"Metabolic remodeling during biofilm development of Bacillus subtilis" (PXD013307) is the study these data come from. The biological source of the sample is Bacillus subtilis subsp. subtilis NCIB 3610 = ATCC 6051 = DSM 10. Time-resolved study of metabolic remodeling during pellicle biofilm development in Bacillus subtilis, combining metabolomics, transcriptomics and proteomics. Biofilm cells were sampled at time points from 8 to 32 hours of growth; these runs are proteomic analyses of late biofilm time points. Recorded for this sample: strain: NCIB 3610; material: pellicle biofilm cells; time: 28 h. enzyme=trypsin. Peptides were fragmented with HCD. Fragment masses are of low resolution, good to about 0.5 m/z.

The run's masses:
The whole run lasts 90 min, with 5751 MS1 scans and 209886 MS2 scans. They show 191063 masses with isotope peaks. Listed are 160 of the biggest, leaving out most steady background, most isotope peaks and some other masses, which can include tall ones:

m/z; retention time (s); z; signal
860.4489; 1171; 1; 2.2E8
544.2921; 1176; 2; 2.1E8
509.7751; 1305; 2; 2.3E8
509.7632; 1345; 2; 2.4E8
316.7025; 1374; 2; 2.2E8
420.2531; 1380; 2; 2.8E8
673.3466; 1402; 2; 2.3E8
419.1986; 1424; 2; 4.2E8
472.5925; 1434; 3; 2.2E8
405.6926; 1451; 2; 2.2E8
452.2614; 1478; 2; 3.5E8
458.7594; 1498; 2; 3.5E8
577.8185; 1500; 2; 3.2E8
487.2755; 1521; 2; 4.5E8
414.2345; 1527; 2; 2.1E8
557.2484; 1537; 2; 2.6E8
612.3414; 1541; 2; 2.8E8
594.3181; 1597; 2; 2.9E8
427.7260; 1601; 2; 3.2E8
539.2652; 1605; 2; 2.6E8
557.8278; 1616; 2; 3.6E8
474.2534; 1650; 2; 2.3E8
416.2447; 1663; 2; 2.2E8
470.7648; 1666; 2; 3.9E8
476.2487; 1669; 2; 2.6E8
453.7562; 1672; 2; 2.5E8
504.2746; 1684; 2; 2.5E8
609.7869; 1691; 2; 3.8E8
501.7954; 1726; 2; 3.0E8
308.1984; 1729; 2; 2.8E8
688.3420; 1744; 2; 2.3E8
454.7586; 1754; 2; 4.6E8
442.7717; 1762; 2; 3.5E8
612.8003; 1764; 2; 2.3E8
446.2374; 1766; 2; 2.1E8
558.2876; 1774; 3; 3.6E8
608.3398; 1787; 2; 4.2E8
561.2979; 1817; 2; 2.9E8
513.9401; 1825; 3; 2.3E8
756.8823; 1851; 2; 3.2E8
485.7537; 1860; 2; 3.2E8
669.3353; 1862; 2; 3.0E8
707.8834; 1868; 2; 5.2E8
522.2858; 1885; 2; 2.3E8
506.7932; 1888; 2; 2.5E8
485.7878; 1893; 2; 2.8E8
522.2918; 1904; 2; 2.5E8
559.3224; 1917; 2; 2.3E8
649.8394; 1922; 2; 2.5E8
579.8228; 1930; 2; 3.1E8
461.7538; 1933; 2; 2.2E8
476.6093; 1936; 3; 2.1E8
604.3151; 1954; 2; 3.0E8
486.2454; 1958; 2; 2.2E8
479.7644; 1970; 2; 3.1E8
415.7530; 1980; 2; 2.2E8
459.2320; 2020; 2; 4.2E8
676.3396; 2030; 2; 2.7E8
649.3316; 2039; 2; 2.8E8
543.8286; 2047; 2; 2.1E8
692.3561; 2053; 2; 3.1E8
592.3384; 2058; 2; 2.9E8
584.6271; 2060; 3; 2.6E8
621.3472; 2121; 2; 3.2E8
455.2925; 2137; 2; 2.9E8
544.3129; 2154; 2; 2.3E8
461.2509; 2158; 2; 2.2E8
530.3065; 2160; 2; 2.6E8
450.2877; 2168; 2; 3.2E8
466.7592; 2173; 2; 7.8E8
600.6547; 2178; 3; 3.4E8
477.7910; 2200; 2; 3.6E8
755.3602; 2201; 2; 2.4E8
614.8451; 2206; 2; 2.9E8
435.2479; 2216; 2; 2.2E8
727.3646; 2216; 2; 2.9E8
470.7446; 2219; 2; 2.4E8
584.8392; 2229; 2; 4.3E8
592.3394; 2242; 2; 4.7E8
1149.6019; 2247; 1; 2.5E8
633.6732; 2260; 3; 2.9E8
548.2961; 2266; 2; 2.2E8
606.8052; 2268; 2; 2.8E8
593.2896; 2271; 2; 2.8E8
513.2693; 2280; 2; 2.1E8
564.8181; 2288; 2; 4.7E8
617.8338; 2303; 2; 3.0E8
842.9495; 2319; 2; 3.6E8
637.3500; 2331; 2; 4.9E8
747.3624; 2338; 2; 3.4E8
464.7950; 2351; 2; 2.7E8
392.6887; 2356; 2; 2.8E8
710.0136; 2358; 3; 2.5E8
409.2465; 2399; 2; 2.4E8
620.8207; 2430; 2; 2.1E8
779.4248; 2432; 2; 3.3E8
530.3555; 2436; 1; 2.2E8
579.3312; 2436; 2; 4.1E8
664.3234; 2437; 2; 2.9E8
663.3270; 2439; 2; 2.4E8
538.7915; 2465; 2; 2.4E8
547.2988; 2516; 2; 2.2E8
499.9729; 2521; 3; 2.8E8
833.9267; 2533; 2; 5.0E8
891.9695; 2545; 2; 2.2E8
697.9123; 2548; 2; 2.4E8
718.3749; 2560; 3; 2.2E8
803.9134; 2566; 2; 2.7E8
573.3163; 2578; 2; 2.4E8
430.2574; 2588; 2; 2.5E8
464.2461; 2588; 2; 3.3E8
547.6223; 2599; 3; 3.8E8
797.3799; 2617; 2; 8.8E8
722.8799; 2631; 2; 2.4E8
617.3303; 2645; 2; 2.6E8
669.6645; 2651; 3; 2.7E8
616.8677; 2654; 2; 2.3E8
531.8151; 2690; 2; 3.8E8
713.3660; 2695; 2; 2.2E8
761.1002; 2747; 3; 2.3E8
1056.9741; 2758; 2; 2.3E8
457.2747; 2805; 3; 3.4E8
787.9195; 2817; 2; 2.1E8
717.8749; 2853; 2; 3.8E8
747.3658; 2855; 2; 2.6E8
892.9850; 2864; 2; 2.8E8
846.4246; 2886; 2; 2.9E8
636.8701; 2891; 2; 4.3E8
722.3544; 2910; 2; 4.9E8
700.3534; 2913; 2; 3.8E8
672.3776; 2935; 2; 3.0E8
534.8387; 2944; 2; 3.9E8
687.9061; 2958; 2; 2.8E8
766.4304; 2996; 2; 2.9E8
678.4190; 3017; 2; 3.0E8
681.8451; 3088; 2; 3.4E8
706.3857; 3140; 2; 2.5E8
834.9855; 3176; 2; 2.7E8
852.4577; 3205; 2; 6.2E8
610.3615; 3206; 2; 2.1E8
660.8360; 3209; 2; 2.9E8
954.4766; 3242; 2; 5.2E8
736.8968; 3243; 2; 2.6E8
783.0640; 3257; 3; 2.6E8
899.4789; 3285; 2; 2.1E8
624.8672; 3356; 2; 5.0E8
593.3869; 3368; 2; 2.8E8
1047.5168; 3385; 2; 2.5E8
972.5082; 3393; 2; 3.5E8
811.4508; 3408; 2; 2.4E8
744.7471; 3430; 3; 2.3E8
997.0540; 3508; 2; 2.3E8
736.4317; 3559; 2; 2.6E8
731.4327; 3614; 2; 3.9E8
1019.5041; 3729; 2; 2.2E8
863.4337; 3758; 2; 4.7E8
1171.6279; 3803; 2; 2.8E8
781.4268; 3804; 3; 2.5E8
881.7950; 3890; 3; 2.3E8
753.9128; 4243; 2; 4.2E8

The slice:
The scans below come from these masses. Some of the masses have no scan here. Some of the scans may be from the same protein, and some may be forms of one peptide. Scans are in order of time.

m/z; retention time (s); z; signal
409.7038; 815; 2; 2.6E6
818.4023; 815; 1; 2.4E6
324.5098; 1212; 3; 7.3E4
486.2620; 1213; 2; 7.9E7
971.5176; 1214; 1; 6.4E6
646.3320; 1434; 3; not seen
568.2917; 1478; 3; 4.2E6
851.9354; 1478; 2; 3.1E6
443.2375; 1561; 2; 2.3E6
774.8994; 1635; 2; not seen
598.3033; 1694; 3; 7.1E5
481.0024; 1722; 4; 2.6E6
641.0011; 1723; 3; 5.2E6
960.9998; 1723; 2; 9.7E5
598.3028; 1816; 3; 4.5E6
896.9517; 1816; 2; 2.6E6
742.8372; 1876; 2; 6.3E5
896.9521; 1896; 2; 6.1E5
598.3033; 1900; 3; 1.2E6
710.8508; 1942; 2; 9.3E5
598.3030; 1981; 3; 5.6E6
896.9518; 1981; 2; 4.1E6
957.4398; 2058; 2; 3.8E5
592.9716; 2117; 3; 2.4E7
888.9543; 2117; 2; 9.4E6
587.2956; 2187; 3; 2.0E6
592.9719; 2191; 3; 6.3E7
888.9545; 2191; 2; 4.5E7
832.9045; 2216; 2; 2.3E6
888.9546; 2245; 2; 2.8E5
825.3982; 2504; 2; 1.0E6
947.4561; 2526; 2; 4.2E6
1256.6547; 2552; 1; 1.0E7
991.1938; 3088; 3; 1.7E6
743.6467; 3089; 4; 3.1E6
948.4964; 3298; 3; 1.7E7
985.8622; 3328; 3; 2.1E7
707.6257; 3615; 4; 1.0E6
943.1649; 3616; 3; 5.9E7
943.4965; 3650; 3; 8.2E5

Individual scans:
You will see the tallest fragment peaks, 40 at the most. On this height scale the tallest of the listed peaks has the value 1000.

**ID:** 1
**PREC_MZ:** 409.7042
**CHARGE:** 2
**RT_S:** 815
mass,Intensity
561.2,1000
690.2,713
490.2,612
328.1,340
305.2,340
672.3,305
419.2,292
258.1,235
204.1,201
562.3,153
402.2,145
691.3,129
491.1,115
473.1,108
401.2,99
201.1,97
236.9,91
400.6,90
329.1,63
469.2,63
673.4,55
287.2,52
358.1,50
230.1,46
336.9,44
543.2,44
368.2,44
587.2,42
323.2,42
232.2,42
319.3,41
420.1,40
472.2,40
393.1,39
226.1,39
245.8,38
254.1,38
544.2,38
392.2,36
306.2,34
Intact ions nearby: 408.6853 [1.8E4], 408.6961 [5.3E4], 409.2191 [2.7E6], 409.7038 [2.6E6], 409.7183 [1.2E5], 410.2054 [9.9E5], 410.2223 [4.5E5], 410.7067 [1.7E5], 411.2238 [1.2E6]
ID: GAEAANTGK
Conf.: 0.99
Could also be: none
From: Oligopeptide-binding protein OppA (oppA, P24141)
Peak assignments:
y4-18(2+)	201.1
y2	204.1
a3	230.1
y5(2+)	245.8
b3	258.1
y3-18	287.2
y3	305.2
b4	329.1
precursor-18(2+)	400.6
y4-17	402.2
y4	419.2
y4 isotope	420.1
y5-18	472.2
y5-17	473.1
y5	490.2
y5 isotope	491.1
y6-18	543.2
y6	561.2
y6 isotope	562.3
b8	672.3
b8 isotope	673.4
y7	690.2
y7 isotope	691.3

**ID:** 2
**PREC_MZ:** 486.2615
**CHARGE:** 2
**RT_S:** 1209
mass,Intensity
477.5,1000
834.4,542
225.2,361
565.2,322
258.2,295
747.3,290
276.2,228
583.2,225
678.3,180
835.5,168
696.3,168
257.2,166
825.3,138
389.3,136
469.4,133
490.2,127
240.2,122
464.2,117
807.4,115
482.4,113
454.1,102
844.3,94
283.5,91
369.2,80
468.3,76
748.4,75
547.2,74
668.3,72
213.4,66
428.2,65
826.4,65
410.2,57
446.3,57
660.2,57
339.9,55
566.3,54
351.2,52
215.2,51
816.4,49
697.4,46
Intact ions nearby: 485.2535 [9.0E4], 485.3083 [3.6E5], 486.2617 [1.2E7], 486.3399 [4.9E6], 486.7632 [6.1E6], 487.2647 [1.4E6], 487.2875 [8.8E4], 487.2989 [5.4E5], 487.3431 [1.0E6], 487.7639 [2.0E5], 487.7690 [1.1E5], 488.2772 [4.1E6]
ID: HSGSITLEK
Conf.: 0.99
Could also be: none
From: Oligopeptide-binding protein OppA (oppA, P24141)
Peak assignments:
b2	225.2
y2-18	258.2
y2	276.2
b4-18	351.2
b4	369.2
y3	389.3
b5-18	464.2
precursor-18(2+)	477.5
y4	490.2
b6-18	565.2
b6-18 isotope	566.3
b6	583.2
a7	668.3
b7-18	678.3
b7	696.3
b7 isotope	697.4
y7	747.3
y7 isotope	748.4
b8-18	807.4
y8-18	816.4
b8	825.3
b8 isotope	826.4
y8	834.4
y8 isotope	835.5

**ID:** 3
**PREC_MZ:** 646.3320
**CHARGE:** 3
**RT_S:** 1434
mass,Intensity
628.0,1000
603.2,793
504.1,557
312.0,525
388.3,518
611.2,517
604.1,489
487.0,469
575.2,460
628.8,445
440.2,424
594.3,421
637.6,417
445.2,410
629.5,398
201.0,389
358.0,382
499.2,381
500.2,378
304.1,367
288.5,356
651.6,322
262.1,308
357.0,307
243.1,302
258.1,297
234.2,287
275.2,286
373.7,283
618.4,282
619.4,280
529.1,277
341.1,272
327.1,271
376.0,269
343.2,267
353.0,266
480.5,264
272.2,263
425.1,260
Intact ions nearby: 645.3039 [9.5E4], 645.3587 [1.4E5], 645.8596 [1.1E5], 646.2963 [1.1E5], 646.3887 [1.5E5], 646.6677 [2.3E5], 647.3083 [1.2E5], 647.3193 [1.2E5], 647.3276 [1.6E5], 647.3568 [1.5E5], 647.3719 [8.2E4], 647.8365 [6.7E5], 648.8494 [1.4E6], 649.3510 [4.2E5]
ID: KIDM[Oxidation]VM[Oxidation]INNNNTELKK
Conf.: 0.99
Could also be: none
From: Oligopeptide-binding protein OppA (oppA, P24141)
Peak assignments:
y2-17	258.1
y2	275.2
b3	357.0
b6(2+)	376.0
y3	388.3
b8-18(2+) or y8(2+)	480.5
b4	504.1
y10(2+)	594.3
b5 or b10(2+)	603.2
y5	618.4

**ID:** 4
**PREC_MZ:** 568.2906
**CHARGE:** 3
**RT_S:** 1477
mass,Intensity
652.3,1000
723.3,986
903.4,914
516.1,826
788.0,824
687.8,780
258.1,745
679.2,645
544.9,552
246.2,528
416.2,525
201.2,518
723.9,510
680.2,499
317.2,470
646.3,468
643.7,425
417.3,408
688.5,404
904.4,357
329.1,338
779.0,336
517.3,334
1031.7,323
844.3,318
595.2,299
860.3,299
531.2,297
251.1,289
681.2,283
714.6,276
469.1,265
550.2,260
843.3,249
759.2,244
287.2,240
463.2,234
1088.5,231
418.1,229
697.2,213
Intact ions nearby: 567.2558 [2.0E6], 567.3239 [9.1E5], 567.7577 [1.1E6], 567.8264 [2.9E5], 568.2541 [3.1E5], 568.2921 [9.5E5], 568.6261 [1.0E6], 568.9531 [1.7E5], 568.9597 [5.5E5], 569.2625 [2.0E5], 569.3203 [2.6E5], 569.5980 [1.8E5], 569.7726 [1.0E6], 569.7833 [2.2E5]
Relative to scan 1, this peptide measures about 884.46 Da heavier. Recurring here: that scan's b3 and b4. Shifted by that mass, divided by the ion's charge: that scan's y2 to 1088.5 (y11 here), y5(2+) to 687.8 (y14(2+) here).
ID: GAEAANTGKGSLDDVAVK
Conf.: 0.99
Could also be: none
From: Oligopeptide-binding protein OppA (oppA, P24141)
Peak assignments:
y2	246.2
b3	258.1
y3	317.2
b4	329.1
y4	416.2
y10(2+)	516.1
y5	531.2
y11(2+)	544.9
y12(2+)	595.2
y6	646.3
y13(2+)	652.3
y14(2+)	687.8
y15-18(2+)	714.6
y15(2+)	723.3
b17(2+)	779.0
y16(2+)	788.0
y9	903.4
y9 isotope	904.4
y10	1031.7
y11	1088.5

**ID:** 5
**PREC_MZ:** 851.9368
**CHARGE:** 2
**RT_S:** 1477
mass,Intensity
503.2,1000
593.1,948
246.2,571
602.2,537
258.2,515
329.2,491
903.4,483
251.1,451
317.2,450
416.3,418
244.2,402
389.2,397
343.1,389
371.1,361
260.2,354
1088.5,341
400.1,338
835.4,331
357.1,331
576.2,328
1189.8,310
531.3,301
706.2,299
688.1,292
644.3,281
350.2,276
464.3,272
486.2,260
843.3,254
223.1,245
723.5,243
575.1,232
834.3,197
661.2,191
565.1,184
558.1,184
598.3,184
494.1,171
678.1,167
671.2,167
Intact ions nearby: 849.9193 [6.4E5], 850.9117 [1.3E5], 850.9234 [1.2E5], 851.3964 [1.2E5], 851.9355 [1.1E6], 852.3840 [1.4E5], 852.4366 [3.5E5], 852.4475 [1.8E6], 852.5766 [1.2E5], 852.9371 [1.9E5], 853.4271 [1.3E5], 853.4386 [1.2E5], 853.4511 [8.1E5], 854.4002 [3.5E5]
The same neutral mass as scan 4, at another charge and at about the same time. Recurring here: scan 4's y2, y3, y4, y5, y9, y11, y14(2+) and y15(2+).
ID: GAEAANTGKGSLDDVAVK
Conf.: 0.99
Could also be: none
From: Oligopeptide-binding protein OppA (oppA, P24141)
Peak assignments:
y2	246.2
b3	258.2
y3	317.2
b4	329.2
b5	400.1
y4	416.3
a6	486.2
y5	531.3
b7-17	598.3
a8	644.3
y14(2+)	688.1
y15(2+)	723.5
y9	903.4
y11	1088.5
y12	1189.8

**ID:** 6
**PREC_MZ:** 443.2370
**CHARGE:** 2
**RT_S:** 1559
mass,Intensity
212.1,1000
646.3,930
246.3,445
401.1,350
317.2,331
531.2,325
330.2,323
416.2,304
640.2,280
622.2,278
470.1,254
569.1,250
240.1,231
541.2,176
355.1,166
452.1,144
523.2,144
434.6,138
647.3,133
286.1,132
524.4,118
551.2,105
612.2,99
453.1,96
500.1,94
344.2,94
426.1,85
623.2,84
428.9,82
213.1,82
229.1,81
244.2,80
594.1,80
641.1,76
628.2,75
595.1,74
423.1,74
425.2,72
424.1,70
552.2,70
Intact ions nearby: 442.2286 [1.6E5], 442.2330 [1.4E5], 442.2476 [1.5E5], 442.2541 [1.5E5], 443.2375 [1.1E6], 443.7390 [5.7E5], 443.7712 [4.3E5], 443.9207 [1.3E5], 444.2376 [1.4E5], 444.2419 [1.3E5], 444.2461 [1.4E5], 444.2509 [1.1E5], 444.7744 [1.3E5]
Against scan 4, this peptide measures about 817.39 Da lighter. Shared peaks include scan 4's y2, y3, y4, y5 and y6.
ID: GS[Dehydrated]LDDVAVK
Conf.: 0.75
Could also be: GSLD[Dehydrated]DVAVK - 0.10
From: Oligopeptide-binding protein OppA (oppA, P24141)
Peak assignments for the leading candidate:
a3	212.1
y2-17	229.1
b3	240.1
y2	246.3
y3	317.2
b4	355.1
y4	416.2
b5-18	452.1
b5	470.1
y5	531.2
a6	541.2
b6-18	551.2
b6	569.1
b7-18	622.2
b7-18 isotope	623.2
y6-18	628.2
b7	640.2
b7 isotope	641.1
y6	646.3
y6 isotope	647.3

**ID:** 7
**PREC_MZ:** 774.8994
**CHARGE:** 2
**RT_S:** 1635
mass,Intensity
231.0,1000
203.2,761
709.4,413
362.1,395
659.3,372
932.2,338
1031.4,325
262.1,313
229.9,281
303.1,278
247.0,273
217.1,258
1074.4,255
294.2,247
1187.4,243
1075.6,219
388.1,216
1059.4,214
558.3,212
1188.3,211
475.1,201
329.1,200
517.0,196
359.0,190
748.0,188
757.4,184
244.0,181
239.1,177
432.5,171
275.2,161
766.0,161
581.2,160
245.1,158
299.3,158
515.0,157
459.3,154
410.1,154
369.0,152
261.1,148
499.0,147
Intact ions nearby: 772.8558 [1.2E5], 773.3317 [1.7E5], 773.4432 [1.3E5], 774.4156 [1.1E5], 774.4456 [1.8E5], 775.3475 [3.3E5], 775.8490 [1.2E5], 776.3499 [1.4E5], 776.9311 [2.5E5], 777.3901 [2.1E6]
ID: MVMINNNNTELKK
Conf.: 0.99
Could also be: none
From: Oligopeptide-binding protein OppA (oppA, P24141)
Peak assignments:
a2	203.2
b2	231.0
y2	275.2
b3	362.1
y3	388.1
b4	475.1
y4	517.0
y12(2+)	709.4
precursor-18(2+)	766.0
y9	1074.4
y10	1187.4
y10 isotope	1188.3

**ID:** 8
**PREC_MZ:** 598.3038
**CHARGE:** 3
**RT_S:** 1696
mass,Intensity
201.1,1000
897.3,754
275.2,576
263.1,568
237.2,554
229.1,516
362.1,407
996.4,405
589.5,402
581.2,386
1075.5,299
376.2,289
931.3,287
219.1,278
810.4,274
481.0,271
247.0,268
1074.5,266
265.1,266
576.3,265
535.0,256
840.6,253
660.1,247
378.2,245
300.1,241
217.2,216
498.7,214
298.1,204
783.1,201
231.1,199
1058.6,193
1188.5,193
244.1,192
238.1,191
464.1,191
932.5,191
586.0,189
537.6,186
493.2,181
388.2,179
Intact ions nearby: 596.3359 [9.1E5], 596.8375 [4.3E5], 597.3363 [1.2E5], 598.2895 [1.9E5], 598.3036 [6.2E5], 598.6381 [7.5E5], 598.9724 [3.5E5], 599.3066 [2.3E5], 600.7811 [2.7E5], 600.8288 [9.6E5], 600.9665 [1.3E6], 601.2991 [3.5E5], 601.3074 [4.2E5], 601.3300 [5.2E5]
Relative to scan 7, this peptide measures about 244.11 Da heavier. The peaks in common include that scan's y2, y3 and y9.
ID: IDM[Oxidation]VMINNNNTELKK
Conf.: 0.90
Could also be: IDMVM[Oxidation]INNNNTELKK - 0.05
From: Oligopeptide-binding protein OppA (oppA, P24141)
Peak assignments for the leading candidate:
a2	201.1
b2	229.1
y2	275.2
b3	376.2
y3	388.2
y8(2+)	481.0
y9(2+)	537.6
y11(2+)	660.1
y13(2+)	783.1
y14(2+)	840.6
y9	1074.5

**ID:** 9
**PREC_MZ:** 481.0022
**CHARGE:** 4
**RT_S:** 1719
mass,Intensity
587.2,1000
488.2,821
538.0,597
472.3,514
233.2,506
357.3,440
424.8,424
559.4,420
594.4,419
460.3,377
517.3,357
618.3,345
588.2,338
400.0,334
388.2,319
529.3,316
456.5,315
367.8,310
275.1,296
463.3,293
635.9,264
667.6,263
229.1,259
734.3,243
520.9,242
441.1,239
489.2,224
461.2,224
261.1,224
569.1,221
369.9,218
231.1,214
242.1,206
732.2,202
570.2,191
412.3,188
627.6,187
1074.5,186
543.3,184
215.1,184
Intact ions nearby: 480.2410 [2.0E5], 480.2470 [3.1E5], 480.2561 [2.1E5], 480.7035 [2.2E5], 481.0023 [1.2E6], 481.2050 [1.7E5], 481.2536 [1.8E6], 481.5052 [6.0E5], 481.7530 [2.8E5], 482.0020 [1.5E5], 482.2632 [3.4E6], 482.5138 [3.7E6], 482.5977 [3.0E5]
Relative to scan 3, the neutral mass is about 15.99 Da lighter. The peaks in common include scan 3's b3, y2, y3, y5 and y10(2+). Shifted by that mass, divided by the ion's charge: scan 3's b4 to 488.2, b6(2+) to 367.8.
ID: KIDMVM[Oxidation]INNNNTELKK
Conf.: 0.99
Could also be: none
From: Oligopeptide-binding protein OppA (oppA, P24141)
Peak assignments:
b2	242.1
y2	275.1
b3	357.3
b6(2+)	367.8
y3	388.2
b4	488.2
b4 isotope	489.2
y4	517.3
y9(2+)	538.0
b5	587.2
b5 isotope	588.2
y10(2+)	594.4
y5	618.3
y11(2+)	667.6
b6	734.3
y9	1074.5

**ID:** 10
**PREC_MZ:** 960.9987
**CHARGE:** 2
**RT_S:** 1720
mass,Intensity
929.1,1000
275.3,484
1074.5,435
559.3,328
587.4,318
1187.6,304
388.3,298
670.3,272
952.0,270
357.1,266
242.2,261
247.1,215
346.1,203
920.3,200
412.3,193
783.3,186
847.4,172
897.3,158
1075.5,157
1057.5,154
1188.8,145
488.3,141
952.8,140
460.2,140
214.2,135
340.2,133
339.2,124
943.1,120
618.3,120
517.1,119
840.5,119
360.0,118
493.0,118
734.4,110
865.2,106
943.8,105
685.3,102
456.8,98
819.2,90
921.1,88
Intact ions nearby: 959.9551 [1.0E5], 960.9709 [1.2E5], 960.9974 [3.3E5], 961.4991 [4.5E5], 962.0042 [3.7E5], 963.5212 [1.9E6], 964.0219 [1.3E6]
The same neutral mass as scan 9, in a different charge state and at about the same time. The peaks in common include that scan's b4, b5, b6, y2, y3, y4, y5 and y9.
ID: KIDMVM[Oxidation]INNNNTELKK
Conf.: 0.95
Could also be: none
From: Oligopeptide-binding protein OppA (oppA, P24141)
Peak assignments:
a2	214.2
b2	242.2
y2	275.3
b3-18	339.2
b3-17	340.2
b3	357.1
y3	388.3
a4	460.2
b4	488.3
y4	517.1
a5	559.3
b5	587.4
y5	618.3
b6	734.4
y14(2+)	840.5
b7	847.4
y15(2+)	897.3
precursor-18(2+)	952.0
b9-18 or y9-17	1057.5
y9	1074.5
y10	1187.6
y10 isotope	1188.8

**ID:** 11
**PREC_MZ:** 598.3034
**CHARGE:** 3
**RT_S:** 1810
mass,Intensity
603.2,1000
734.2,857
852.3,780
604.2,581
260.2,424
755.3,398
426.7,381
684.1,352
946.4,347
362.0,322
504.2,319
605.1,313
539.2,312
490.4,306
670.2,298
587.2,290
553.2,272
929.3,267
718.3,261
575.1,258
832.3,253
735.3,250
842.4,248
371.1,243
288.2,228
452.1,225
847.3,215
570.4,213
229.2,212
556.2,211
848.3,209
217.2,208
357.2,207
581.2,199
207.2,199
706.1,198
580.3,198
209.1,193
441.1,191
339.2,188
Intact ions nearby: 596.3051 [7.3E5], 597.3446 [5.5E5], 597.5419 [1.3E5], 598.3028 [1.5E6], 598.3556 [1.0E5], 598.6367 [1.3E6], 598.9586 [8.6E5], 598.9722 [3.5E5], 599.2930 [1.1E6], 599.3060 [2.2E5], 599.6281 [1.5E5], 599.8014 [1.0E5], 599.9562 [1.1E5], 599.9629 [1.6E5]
Against scan 9, this peptide measures about 128.09 Da lighter. Shared peaks include scan 9's b3 and b6. Moved by the same mass: scan 9's y3 to 260.2 (y2 here), y5 to 490.4 (y4 here), y9 to 946.4 (y8 here).
ID: KIDM[Oxidation]VMINNNNTELK
Conf.: 0.85
Could also be: KIDMVM[Oxidation]INNNNTELK - 0.15
From: Oligopeptide-binding protein OppA (oppA, P24141)
Peak assignments for the leading candidate:
y2	260.2
b3-18	339.2
b3	357.2
y3-18	371.1
y4	490.4
b4	504.2
b5	603.2
y6	718.3
b6	734.2
b6 isotope	735.3
y7	832.3
b7	847.3
y8	946.4

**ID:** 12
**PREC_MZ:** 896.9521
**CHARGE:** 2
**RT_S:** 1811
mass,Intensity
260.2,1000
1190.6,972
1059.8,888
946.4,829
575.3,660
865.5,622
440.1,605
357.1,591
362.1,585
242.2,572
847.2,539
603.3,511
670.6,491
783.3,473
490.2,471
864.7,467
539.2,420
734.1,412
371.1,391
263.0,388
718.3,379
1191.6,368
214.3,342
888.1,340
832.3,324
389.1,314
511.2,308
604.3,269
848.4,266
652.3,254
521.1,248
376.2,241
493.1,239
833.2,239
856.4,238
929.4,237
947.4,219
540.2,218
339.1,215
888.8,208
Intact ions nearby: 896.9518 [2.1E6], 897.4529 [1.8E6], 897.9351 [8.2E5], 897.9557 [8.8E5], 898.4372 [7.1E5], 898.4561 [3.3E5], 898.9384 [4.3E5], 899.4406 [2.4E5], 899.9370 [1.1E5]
Same neutral mass as scan 11, at another charge and at about the same time. The peaks in common include scan 11's b3, b5, b7, y2, y4, y6, y7 and y8.
ID: KIDM[Oxidation]VMINNNNTELK
Conf.: 0.99
Could also be: none
From: Oligopeptide-binding protein OppA (oppA, P24141)
Peak assignments:
b2	242.2
y2	260.2
b3-18	339.1
b3	357.1
y3	389.1
y4	490.2
y9-18(2+)	521.1
b5	603.3
y5	604.3
b11(2+)	652.3
y6	718.3
y7	832.3
b7	847.2
b7 isotope	848.4
precursor-18(2+)	888.1
precursor-17(2+)	888.8
y8-17	929.4
y8	946.4
y8 isotope	947.4
y10	1190.6
y10 isotope	1191.6

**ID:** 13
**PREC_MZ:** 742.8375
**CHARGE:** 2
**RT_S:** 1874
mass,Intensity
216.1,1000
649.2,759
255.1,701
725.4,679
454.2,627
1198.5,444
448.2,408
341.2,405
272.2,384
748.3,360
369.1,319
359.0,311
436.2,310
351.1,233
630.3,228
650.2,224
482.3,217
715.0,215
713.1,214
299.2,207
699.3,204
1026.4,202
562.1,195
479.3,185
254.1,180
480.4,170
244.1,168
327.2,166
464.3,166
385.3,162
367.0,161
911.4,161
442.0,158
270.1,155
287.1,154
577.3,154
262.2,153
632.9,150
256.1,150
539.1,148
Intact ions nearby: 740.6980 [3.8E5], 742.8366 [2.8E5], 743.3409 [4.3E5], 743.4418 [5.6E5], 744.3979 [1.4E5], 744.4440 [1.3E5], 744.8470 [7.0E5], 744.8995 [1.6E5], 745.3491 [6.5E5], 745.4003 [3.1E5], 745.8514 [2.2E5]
ID: TNAGDDYVSNGPFK
Conf.: 0.99
Could also be: none
From: Oligopeptide-binding protein OppA (oppA, P24141)
Peak assignments:
b2	216.1
b3-17	270.1
b3	287.1
b4-17	327.2
b5-17	442.0
y4	448.2
y5	562.1
y6	649.2
y6 isotope	650.2
y7	748.3
y8	911.4
y9	1026.4
y11	1198.5

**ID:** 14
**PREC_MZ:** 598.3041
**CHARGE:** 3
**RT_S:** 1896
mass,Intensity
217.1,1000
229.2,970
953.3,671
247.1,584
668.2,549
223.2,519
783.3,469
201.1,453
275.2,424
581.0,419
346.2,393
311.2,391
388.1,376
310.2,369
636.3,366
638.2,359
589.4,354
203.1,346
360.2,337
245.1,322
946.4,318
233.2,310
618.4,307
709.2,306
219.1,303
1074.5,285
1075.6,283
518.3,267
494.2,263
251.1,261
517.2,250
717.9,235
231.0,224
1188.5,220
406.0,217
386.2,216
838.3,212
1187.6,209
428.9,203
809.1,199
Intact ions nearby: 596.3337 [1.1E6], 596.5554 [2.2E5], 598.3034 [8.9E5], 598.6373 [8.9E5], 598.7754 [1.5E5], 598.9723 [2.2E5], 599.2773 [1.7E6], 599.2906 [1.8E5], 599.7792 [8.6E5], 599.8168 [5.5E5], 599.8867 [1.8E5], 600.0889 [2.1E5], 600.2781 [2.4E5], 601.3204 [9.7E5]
The same precursor as scan 8, but 3 min later. A modification may sit on another residue here, which would move the fragments between the two sites. Shared peaks include that scan's b2, y2, y3, y9 and y13(2+).
ID: IDMVM[Oxidation]INNNNTELKK
Conf.: 0.80
Could also be: IDM[Oxidation]VMINNNNTELKK - 0.20
From: Oligopeptide-binding protein OppA (oppA, P24141)
Peak assignments for the leading candidate:
a2	201.1
b2	229.2
y2	275.2
b3	360.2
y3	388.1
y4	517.2
y5	618.4
y11(2+)	668.2
y13(2+)	783.3
y9	1074.5
y10	1187.6

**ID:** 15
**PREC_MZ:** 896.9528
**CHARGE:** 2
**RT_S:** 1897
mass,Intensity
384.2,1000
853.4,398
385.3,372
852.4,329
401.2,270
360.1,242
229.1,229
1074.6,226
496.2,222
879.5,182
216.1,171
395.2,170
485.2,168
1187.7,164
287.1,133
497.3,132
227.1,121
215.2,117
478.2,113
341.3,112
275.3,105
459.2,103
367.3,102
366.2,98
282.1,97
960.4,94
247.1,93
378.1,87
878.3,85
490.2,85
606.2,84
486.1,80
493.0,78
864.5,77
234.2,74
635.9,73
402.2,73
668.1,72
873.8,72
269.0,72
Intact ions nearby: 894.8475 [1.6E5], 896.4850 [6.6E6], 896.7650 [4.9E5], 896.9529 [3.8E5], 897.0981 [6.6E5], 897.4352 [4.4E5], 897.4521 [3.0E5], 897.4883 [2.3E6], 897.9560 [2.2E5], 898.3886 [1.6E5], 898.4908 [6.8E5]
The same neutral mass as scan 8, in a different charge state, but 3 min later. A modification may sit on another residue here, which would move the fragments between the two sites. The peaks in common include that scan's b2, y2 and y9.
ID: IDMVM[Oxidation]INNNNTELKK
Conf.: 0.99
Could also be: none
From: Oligopeptide-binding protein OppA (oppA, P24141)
Peak assignments:
b2	229.1
y2	275.3
b3	360.1
b4	459.2
b5	606.2
y11(2+)	668.1
y8	960.4
y9	1074.6
y10	1187.7

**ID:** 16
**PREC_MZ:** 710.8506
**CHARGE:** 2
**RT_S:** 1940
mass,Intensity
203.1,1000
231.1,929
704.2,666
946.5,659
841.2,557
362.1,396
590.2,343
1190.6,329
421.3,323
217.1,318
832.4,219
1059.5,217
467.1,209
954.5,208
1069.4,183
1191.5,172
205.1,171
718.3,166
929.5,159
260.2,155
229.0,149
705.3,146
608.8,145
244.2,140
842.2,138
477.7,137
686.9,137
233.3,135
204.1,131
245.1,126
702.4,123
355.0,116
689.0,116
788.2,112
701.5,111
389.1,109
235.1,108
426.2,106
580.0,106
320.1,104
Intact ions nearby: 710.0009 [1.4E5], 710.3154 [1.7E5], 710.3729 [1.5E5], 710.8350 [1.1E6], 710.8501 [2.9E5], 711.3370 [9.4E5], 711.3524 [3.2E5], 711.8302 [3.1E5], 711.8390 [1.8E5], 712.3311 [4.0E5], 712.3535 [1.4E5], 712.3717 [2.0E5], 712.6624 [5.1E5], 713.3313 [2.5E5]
Against scan 7, this peptide measures about 128.10 Da lighter. Recurring here: that scan's b2 and b3. Moved by the same mass: scan 7's y3 to 260.2 (y2 here), y4 to 389.1 (y3 here), y9 to 946.5 (y8 here), y10 to 1059.5 (y9 here).
ID: MVMINNNNTELK
Conf.: 0.99
Could also be: none
From: Oligopeptide-binding protein OppA (oppA, P24141)
Peak assignments:
a2	203.1
b2	231.1
y2	260.2
b3	362.1
y3	389.1
y6	718.3
y7	832.4
y8-17	929.5
y8	946.5
y9	1059.5
y10	1190.6
y10 isotope	1191.5

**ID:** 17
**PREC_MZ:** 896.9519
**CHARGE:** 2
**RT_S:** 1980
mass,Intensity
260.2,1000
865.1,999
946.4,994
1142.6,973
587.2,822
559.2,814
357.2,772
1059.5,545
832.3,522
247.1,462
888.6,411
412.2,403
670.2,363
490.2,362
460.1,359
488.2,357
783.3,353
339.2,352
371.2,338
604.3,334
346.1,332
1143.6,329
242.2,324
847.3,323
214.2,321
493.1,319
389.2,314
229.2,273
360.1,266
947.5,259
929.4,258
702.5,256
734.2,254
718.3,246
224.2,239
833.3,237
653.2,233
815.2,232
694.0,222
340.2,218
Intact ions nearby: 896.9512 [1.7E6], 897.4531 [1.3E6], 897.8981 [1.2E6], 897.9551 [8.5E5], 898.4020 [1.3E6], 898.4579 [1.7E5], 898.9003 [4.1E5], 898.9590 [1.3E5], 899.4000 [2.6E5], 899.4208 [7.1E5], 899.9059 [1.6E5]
Same precursor as scan 12, but 3 min later. A modification may sit on another residue here, which would move the fragments between the two sites. Recurring here: that scan's b7, y2, y3, y4, y5, y6, y7 and y8.
ID: KIDMVM[Oxidation]INNNNTELK
Conf.: 0.99
Could also be: none
From: Oligopeptide-binding protein OppA (oppA, P24141)
Peak assignments:
a2	214.2
b2-18	224.2
b2	242.2
y2	260.2
b3-18	339.2
b3	357.2
y3	389.2
b4	488.2
y4	490.2
b5	587.2
y5	604.3
y11(2+)	653.2
b12-18(2+)	694.0
y6	718.3
b6	734.2
y7	832.3
y7 isotope	833.3
b7	847.3
y8-17	929.4
y8	946.4
y8 isotope	947.5
y9	1059.5

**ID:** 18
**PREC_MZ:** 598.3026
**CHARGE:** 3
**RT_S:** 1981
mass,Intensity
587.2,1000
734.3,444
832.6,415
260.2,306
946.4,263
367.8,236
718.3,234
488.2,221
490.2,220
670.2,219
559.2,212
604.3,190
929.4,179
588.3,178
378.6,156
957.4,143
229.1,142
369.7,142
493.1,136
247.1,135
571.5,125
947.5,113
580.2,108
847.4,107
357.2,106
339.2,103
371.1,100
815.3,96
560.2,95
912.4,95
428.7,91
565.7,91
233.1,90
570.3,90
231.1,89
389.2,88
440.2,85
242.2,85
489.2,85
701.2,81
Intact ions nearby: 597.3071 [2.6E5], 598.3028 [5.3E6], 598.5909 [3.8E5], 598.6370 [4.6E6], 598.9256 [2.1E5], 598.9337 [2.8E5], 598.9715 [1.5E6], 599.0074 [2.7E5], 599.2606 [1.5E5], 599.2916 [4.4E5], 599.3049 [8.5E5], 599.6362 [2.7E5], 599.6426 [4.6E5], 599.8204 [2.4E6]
Same precursor as scan 11, but 3 min later. A modification may sit on another residue here, which would move the fragments between the two sites. Recurring here: that scan's b3, b6, b7, y2, y4, y6 and y8.
ID: KIDMVM[Oxidation]INNNNTELK
Conf.: 0.95
Could also be: none
From: Oligopeptide-binding protein OppA (oppA, P24141)
Peak assignments:
b2 or y2-18	242.2
y2	260.2
b3-18	339.2
b3	357.2
b6(2+)	367.8
y3	389.2
b4	488.2
b4 isotope	489.2
y4	490.2
b5-17	570.3
b5	587.2
b5 isotope	588.3
y5	604.3
y6	718.3
b6	734.3
y14(2+) or y7	832.6
b7	847.4
y8-17	929.4
y8	946.4
y8 isotope	947.5

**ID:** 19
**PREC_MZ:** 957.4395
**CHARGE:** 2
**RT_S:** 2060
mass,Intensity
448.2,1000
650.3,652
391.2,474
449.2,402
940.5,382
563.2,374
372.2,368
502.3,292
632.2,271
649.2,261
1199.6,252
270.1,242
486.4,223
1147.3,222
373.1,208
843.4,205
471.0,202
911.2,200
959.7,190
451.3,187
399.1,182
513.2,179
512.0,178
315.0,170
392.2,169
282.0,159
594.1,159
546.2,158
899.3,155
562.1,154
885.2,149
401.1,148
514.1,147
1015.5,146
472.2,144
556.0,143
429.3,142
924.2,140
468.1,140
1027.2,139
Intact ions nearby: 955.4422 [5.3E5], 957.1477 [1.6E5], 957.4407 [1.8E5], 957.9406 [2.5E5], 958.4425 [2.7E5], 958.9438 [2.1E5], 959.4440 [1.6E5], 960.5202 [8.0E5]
ID: KWNTNAGDDYVSN[Deamidated]GPFK
Conf.: 0.30
Could also be: none
From: Oligopeptide-binding protein OppA (oppA, P24141), if the peptide is right
Peak assignments:
b2	315.0
y3	391.2
y3 isotope	392.2
a3	401.1
b3	429.3
y4	448.2
y4 isotope	449.2
a4	502.3
b4-17	513.2
y5-17	546.2
y5	563.2
y6-18	632.2
y6	650.3

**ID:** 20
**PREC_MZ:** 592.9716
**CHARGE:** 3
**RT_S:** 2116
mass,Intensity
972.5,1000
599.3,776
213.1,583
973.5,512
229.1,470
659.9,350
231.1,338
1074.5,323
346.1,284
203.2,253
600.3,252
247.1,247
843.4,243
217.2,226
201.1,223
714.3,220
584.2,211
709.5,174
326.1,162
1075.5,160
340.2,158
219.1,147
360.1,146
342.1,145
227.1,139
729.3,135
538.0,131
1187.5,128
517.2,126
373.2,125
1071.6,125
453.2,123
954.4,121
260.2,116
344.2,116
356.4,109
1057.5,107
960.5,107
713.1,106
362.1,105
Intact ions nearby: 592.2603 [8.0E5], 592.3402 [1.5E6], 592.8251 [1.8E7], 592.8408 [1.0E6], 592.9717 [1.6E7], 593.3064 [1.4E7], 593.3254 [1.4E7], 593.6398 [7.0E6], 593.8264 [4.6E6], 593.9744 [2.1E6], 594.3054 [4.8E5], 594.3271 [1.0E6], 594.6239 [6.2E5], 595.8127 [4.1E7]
Compared with scan 8, the neutral mass is about 16.00 Da lighter. Shared peaks include scan 8's b2, y9, y9(2+) and y11(2+). Moved by the same mass: scan 8's b3 to 360.1.
ID: IDMVMINNNNTELKK
Conf.: 0.99
Could also be: none
From: Oligopeptide-binding protein OppA (oppA, P24141)
Peak assignments:
a2	201.1
b2	229.1
b3-18	342.1
b3	360.1
y4 or y13(3+)	517.2
y9(2+)	538.0
y11(2+)	659.9
y12(2+)	709.5
y6-18	714.3
y8	960.5
y9-17	1057.5
y9	1074.5
y9 isotope	1075.5
y10	1187.5

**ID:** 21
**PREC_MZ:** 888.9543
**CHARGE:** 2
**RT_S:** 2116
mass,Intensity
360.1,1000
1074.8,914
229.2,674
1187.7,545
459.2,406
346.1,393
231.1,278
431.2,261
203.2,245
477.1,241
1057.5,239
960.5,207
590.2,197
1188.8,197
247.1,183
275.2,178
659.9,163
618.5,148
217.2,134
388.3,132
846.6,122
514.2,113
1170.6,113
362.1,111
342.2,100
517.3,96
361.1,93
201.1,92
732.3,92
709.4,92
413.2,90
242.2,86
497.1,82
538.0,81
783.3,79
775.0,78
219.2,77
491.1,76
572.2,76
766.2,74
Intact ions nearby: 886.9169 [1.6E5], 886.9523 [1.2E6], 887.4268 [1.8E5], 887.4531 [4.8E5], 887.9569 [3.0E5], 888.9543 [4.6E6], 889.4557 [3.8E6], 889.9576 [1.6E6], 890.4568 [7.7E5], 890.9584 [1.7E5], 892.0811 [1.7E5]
The same neutral mass as scan 20, in a different charge state and at about the same time. Shared peaks include that scan's b2, b3, y8, y9, y9(2+), y10, y11(2+) and y12(2+).
ID: IDMVMINNNNTELKK
Conf.: 0.99
Could also be: none
From: Oligopeptide-binding protein OppA (oppA, P24141)
Peak assignments:
a2	201.1
b2	229.2
y2	275.2
b3-18	342.2
b3	360.1
b3 isotope	361.1
y3	388.3
a4	431.2
b4	459.2
y4	517.3
y9(2+)	538.0
b5-18	572.2
b5	590.2
y5	618.5
y11(2+)	659.9
y12(2+)	709.4
y6	732.3
y13(2+)	775.0
y7	846.6
y8	960.5
y9-17	1057.5
y9	1074.8
y10-17	1170.6
y10	1187.7
y10 isotope	1188.8

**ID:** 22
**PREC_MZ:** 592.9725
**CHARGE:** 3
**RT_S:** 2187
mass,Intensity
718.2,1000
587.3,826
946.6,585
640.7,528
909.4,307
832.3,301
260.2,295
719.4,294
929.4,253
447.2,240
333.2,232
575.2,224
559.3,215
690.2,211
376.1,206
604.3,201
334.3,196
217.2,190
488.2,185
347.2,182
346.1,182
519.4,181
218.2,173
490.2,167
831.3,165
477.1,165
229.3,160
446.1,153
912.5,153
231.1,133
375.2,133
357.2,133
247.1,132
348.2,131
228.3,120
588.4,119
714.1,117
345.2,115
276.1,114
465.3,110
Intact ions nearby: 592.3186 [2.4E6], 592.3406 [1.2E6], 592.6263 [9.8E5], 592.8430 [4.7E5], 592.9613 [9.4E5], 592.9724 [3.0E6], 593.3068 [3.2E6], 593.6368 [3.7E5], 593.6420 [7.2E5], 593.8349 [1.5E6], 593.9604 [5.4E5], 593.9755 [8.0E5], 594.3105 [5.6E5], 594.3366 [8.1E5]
Compared with scan 18, the neutral mass is about 15.99 Da lighter. Shared peaks include that scan's b3, b4, y2, y4, y5 and y8. Shifted by that mass: that scan's b7 to 831.3.
ID: KIDMVMINNNNTELK
Conf.: 0.99
Could also be: none
From: Oligopeptide-binding protein OppA (oppA, P24141)
Peak assignments:
y2	260.2
b3	357.2
b4	488.2
y4	490.2
b5 or b10(2+)	587.3
y5	604.3
b6 or y6	718.2
b7	831.3
y7	832.3
y8-17	929.4
y8	946.6

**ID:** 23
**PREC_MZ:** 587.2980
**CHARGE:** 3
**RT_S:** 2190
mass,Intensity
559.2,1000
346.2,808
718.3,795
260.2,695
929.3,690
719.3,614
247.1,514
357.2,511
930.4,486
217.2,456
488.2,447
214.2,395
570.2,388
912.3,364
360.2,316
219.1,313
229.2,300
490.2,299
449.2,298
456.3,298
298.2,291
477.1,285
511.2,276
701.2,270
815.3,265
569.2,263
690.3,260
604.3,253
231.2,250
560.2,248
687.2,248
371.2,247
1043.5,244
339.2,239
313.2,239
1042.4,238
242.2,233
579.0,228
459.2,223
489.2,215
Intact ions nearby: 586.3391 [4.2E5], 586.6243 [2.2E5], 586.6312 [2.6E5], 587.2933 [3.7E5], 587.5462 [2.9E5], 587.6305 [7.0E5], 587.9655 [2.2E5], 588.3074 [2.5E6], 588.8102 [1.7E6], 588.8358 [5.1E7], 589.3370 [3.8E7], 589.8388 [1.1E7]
ID: KIDMVMINNN[Ammonia-loss]NTELK
Conf.: 0.45
Could also be: KIDMVMINN[Ammonia-loss]NNTELK - 0.15; KIDMVMIN[Ammonia-loss]NNNTELK - 0.05
From: Oligopeptide-binding protein OppA (oppA, P24141), if the peptide is right
Peak assignments for the leading candidate:
a2	214.2
b2	242.2
y2	260.2
b3-18	339.2
b3	357.2
y3-18	371.2
y8-18(2+)	456.3
b4	488.2
y4	490.2
b5-18	569.2
b10(2+)	579.0
y5	604.3
a6	690.3
y6	701.2
b6	718.3
y7	815.3
y8	929.3
y8 isotope	930.4
y9	1042.4

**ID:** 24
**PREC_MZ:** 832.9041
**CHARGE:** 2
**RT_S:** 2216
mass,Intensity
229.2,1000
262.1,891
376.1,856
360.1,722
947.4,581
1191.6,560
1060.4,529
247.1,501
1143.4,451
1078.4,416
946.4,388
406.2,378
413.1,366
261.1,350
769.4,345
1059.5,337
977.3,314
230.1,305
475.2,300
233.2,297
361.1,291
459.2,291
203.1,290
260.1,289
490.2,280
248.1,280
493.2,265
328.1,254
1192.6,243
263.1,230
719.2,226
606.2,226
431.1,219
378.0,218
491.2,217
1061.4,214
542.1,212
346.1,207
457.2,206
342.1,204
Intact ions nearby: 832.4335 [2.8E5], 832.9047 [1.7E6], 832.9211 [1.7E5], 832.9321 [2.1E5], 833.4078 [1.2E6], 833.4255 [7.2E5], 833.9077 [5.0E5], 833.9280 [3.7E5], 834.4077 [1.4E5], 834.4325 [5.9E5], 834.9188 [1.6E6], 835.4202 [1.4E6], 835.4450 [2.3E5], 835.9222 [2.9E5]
Against scan 18, this peptide measures about 128.09 Da lighter. Recurring here: that scan's y2, y4 and y8. Moved by the same mass: scan 18's b3 to 229.2 (b2 here), b4 to 360.1 (b3 here), b5 to 459.2 (b4 here), b6 to 606.2 (b5 here).
ID: IDMVM[Oxidation]INNNNTELK
Conf.: 0.80
Could also be: IDM[Oxidation]VMINNNNTELK - 0.15
From: Oligopeptide-binding protein OppA (oppA, P24141)
Peak assignments for the leading candidate:
b2	229.2
y2	260.1
b3-18	342.1
b3	360.1
a4	431.1
b4	459.2
y4	490.2
b5	606.2
b6 or y12(2+)	719.2
y8	946.4
b8	947.4
y9	1059.5

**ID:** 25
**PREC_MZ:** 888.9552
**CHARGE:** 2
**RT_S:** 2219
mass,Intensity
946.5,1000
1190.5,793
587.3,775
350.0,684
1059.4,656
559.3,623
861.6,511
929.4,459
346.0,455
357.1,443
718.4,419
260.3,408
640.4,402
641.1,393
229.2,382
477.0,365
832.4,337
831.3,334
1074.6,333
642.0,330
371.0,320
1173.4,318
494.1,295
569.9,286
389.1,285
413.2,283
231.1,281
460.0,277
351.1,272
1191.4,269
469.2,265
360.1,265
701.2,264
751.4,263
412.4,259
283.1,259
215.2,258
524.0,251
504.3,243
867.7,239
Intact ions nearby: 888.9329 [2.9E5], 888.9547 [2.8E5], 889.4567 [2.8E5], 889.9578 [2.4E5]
The same neutral mass as scan 22, in a different charge state. Recurring here: that scan's b3, b7, y2, y7 and y8.
ID: KIDMVMINNNNTELK
Conf.: 0.99
Could also be: none
From: Oligopeptide-binding protein OppA (oppA, P24141)
Peak assignments:
y2	260.3
b3	357.1
y3	389.1
a4	460.0
a5	559.3
b5	587.3
b6-17 or y6-17	701.2
y6 or b6	718.4
b7	831.3
y7	832.4
y8	946.5
y9	1059.4
b10	1173.4
y10	1190.5
y10 isotope	1191.4

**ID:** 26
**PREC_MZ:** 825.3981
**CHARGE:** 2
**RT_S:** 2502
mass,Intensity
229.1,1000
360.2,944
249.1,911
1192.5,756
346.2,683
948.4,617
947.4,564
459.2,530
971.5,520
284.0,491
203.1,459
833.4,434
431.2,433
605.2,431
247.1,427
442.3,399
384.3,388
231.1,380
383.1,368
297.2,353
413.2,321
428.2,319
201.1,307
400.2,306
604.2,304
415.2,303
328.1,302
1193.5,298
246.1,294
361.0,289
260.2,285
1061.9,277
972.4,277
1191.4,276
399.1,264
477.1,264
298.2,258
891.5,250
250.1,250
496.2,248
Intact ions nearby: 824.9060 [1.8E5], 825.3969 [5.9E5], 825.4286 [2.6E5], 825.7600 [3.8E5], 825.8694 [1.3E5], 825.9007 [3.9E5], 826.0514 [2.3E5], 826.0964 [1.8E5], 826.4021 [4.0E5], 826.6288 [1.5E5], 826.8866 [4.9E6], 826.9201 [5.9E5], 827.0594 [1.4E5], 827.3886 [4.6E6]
Against scan 20, the neutral mass is about 127.11 Da lighter. Recurring here: that scan's b2 and b3. Moved by the same mass: that scan's y8 to 833.4 (y7 here), y9 to 947.4 (y8 here).
ID: IDMVMINNN[Deamidated]NTELK
Conf.: 0.55
Could also be: IDMVMINN[Deamidated]NNTELK - 0.20; IDMVMINNNN[Deamidated]TELK - 0.20
From: Oligopeptide-binding protein OppA (oppA, P24141)
Peak assignments for the leading candidate:
a2	201.1
b2	229.1
y2	260.2
b3	360.2
b3 isotope	361.0
b4	459.2
y7	833.4
y8	947.4
y10	1191.4

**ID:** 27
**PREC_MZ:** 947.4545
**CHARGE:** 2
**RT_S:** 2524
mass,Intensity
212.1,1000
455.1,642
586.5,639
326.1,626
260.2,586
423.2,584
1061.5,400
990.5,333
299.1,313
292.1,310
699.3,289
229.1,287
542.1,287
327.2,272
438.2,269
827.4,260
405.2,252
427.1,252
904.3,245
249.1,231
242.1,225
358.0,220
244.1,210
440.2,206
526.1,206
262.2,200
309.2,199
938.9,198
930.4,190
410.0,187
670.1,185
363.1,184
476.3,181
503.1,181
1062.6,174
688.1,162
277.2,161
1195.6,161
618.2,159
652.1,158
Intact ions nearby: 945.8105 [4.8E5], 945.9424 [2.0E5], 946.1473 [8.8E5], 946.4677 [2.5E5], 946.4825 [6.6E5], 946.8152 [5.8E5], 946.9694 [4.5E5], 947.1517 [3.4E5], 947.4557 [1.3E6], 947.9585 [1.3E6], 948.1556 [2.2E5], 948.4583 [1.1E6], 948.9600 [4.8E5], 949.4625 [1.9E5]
ID: PNNESQYAYQLYYIK
Conf.: 0.99
Could also be: none
From: Oligopeptide-binding protein OppA (oppA, P24141)
Peak assignments:
b2	212.1
y2-18	242.1
y2	260.2
b3-17	309.2
b3	326.1
y3-18	405.2
y3	423.2
a4	427.1
b4-17	438.2
b4	455.1
b5	542.1
y4	586.5
b6-18	652.1
b6	670.1
y5	699.3
y6	827.4
b8	904.3
y7	990.5
y8	1061.5
y8 isotope	1062.6
b10	1195.6

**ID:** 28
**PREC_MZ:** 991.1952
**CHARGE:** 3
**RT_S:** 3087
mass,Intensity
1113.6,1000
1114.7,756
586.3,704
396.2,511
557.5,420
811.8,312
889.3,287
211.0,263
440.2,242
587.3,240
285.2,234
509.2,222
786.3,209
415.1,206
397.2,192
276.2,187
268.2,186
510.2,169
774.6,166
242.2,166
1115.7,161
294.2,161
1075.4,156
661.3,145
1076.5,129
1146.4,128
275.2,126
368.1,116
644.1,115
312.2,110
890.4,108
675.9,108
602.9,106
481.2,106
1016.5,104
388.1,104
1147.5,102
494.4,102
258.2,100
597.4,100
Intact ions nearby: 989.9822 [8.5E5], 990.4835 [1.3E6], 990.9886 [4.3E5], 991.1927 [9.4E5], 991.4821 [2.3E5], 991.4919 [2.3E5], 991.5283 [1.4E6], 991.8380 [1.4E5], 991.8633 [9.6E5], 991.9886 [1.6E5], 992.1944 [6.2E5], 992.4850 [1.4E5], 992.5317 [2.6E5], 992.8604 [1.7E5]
ID: KFQAGELDWAGM[Oxidation]PLGQLPTESLPTLKK
Conf.: 0.99
Could also be: none
From: Oligopeptide-binding protein OppA (oppA, P24141)
Peak assignments:
b2-18 or y2-17	258.2
y2	275.2
b2	276.2
y3	388.1
y14(3+) or y9(2+)	509.2
y10(2+)	557.5
y5	586.3
y5 isotope	587.3
b6	661.3
b12(2+)	675.9
y15(2+)	811.8
b8	889.3
b8 isotope	890.4
y9	1016.5
b9	1075.4
b9 isotope	1076.5
y10	1113.6
y10 isotope	1114.7
b10	1146.4
b10 isotope	1147.5

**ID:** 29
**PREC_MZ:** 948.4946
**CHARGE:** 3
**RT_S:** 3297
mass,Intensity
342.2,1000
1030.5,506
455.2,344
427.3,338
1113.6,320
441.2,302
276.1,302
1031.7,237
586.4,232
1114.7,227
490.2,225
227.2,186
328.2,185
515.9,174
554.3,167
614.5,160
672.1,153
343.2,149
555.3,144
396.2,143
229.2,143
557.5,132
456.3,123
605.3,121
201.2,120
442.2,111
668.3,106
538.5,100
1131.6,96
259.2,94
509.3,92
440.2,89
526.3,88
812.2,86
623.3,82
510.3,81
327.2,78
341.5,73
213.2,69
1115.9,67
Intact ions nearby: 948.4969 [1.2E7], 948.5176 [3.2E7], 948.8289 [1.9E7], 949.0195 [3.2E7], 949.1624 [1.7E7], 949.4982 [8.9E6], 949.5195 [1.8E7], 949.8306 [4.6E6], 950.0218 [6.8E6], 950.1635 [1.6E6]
Against scan 28, this peptide measures about 128.10 Da lighter. Recurring here: scan 28's y5, y10 and y10(2+).
ID: FQAGELDWAGM[Oxidation]PLGQLPTESLPTLKK
Conf.: 0.60
Could also be: none
From: Oligopeptide-binding protein OppA (oppA, P24141), if the peptide is right
Peak assignments:
b2-17	259.2
b2	276.1
y14(3+) or y9(2+)	509.3
y10(2+)	557.5
y5	586.4
y10	1113.6
y10 isotope	1114.7

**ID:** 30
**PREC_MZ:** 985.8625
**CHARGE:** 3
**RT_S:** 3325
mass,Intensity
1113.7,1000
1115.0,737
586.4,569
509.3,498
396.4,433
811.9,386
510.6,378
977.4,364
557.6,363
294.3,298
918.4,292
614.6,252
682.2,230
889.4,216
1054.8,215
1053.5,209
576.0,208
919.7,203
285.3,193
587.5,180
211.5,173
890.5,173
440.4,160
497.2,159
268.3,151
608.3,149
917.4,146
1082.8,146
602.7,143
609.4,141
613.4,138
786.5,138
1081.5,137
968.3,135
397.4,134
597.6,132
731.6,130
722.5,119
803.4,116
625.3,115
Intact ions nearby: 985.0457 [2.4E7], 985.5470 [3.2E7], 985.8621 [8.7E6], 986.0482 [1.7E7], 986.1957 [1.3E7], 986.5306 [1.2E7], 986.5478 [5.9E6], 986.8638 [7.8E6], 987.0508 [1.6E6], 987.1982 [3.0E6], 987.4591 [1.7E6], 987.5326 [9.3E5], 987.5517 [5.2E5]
Compared with scan 28, the neutral mass is about 16.00 Da lighter. Recurring here: scan 28's b8, y5, y10, y10(2+) and y15(2+).
ID: KFQAGELDWAGMPLGQLPTESLPTLKK
Conf.: 0.60
Could also be: none
From: Oligopeptide-binding protein OppA (oppA, P24141), if the peptide is right
Peak assignments:
y10(2+)	557.6
y5	586.4
y5 isotope	587.5
b11(2+)	602.7
y7	786.5
y15(2+)	811.9
b8	889.4
y10	1113.7

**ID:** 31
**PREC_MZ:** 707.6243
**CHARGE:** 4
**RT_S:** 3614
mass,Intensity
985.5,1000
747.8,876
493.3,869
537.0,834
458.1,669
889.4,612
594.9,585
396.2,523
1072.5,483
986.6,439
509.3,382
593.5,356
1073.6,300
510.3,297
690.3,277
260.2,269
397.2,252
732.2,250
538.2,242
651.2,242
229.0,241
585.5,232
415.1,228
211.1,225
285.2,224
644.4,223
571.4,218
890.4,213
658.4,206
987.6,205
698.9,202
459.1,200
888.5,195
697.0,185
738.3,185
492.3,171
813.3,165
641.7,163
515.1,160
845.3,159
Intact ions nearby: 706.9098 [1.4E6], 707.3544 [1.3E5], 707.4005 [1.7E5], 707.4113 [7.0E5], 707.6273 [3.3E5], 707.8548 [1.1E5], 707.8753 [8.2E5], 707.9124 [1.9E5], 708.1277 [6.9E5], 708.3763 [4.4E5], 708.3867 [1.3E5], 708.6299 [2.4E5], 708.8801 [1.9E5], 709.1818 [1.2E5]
ID: KFQAGELDWAGMPLGQLPTESLPTLK
Conf.: 0.90
Could also be: none
From: Oligopeptide-binding protein OppA (oppA, P24141)
Peak assignments:
y2	260.2
y4	458.1
y4 isotope	459.1
y9(2+)	493.3
y5	571.4
b6-17	644.4
y6	658.4
y13(2+)	698.9
y14(2+)	747.8
y15(2+)	813.3
y8	888.5
b8	889.4
b8 isotope	890.4
y9	985.5
y9 isotope	986.6

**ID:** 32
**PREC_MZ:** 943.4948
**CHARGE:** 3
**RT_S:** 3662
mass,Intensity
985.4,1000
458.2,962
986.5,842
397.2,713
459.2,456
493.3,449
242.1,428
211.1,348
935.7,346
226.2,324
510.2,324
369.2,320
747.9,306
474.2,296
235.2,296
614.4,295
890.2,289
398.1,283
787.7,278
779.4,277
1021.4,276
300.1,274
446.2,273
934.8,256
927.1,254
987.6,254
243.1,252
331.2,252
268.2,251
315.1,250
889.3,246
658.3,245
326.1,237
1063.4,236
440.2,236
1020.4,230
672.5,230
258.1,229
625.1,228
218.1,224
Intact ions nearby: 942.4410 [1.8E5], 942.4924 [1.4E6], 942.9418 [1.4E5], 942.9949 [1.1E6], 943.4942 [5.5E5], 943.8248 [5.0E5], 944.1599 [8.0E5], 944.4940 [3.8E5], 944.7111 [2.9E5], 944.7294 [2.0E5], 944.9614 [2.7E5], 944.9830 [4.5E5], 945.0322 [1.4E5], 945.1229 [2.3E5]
ID: KFQAGELDWAGMPLGQLPTESLPTLK at M+1
Conf.: 0.60
Could also be: KFQAGELDWAGMPLGQ[Deamidated]LPTESLPTLK - 0.25
From: Oligopeptide-binding protein OppA (oppA, P24141), if the peptide is right
Peak assignments for the leading candidate:
y2-18	242.1
b2-18	258.1
b6(2+)	331.2
y4-18	440.2
y4	458.2
y9(2+)	493.3
y6	658.3
y14(2+)	747.9
b8	889.3
y9	985.4
b19(2+)	1021.4

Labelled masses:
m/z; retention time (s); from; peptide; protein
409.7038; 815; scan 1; GAEAANTGK; oppA
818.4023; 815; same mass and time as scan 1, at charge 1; GAEAANTGK; oppA
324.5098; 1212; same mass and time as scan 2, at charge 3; HSGSITLEK; oppA
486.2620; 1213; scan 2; HSGSITLEK; oppA
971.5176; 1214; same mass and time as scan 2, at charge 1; HSGSITLEK; oppA
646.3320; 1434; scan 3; KIDM[Oxidation]VM[Oxidation]INNNNTELKK; oppA
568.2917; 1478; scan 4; GAEAANTGKGSLDDVAVK; oppA
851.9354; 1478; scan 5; GAEAANTGKGSLDDVAVK; oppA
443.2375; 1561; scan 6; GS[Dehydrated]LDDVAVK (site uncertain); oppA
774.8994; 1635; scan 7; MVMINNNNTELKK; oppA
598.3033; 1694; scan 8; IDM[Oxidation]VMINNNNTELKK (site uncertain); oppA
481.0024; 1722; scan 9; KIDMVM[Oxidation]INNNNTELKK; oppA
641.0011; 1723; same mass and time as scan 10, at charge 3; KIDMVM[Oxidation]INNNNTELKK; oppA
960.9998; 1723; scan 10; KIDMVM[Oxidation]INNNNTELKK; oppA
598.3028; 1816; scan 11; KIDM[Oxidation]VMINNNNTELK (site uncertain); oppA
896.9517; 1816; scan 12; KIDM[Oxidation]VMINNNNTELK; oppA
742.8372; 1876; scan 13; TNAGDDYVSNGPFK; oppA
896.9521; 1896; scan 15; IDMVM[Oxidation]INNNNTELKK; oppA
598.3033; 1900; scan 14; IDMVM[Oxidation]INNNNTELKK (site uncertain); oppA
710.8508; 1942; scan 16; MVMINNNNTELK; oppA
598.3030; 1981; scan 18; KIDMVM[Oxidation]INNNNTELK; oppA
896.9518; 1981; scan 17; KIDMVM[Oxidation]INNNNTELK; oppA
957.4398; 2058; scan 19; KWNTNAGDDYVSN[Deamidated]GPFK (only a guess); oppA, if the peptide is right
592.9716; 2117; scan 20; IDMVMINNNNTELKK; oppA
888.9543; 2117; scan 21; IDMVMINNNNTELKK; oppA
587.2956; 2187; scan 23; KIDMVMINNN[Ammonia-loss]NTELK (only a guess); oppA, if the peptide is right
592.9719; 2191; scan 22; KIDMVMINNNNTELK; oppA
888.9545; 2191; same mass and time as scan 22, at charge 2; KIDMVMINNNNTELK; oppA
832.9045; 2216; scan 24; IDMVM[Oxidation]INNNNTELK (site uncertain); oppA
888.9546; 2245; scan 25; KIDMVMINNNNTELK; oppA
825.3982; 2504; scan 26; IDMVMINNN[Deamidated]NTELK (site uncertain); oppA
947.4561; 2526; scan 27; PNNESQYAYQLYYIK; oppA
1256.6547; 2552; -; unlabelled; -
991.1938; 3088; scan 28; KFQAGELDWAGM[Oxidation]PLGQLPTESLPTLKK; oppA
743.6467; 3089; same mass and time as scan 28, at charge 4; KFQAGELDWAGM[Oxidation]PLGQLPTESLPTLKK; oppA
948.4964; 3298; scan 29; FQAGELDWAGM[Oxidation]PLGQLPTESLPTLKK (uncertain); oppA, if the peptide is right
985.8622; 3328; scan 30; KFQAGELDWAGMPLGQLPTESLPTLKK (uncertain); oppA, if the peptide is right
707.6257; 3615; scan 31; KFQAGELDWAGMPLGQLPTESLPTLK; oppA
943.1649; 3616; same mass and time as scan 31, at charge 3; KFQAGELDWAGMPLGQLPTESLPTLK; oppA
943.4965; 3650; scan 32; KFQAGELDWAGMPLGQLPTESLPTLK at M+1 (uncertain); oppA, if the peptide is right

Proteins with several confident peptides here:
- Scans 1, 2, 3, 4, 5, 6, 7, 8, 9, 10, 11, 12, 13, 14, 15, 16, 17, 18, 20, 21, 22, 24, 25, 26, 27, 28 and 31: 14 peptides of Oligopeptide-binding protein OppA (oppA, P24141). These scans cover residues 131-163, 206-219, 225-233 and 247-288 of its 545 residues. Scans 19, 23, 29, 30 and 32 may belong here too.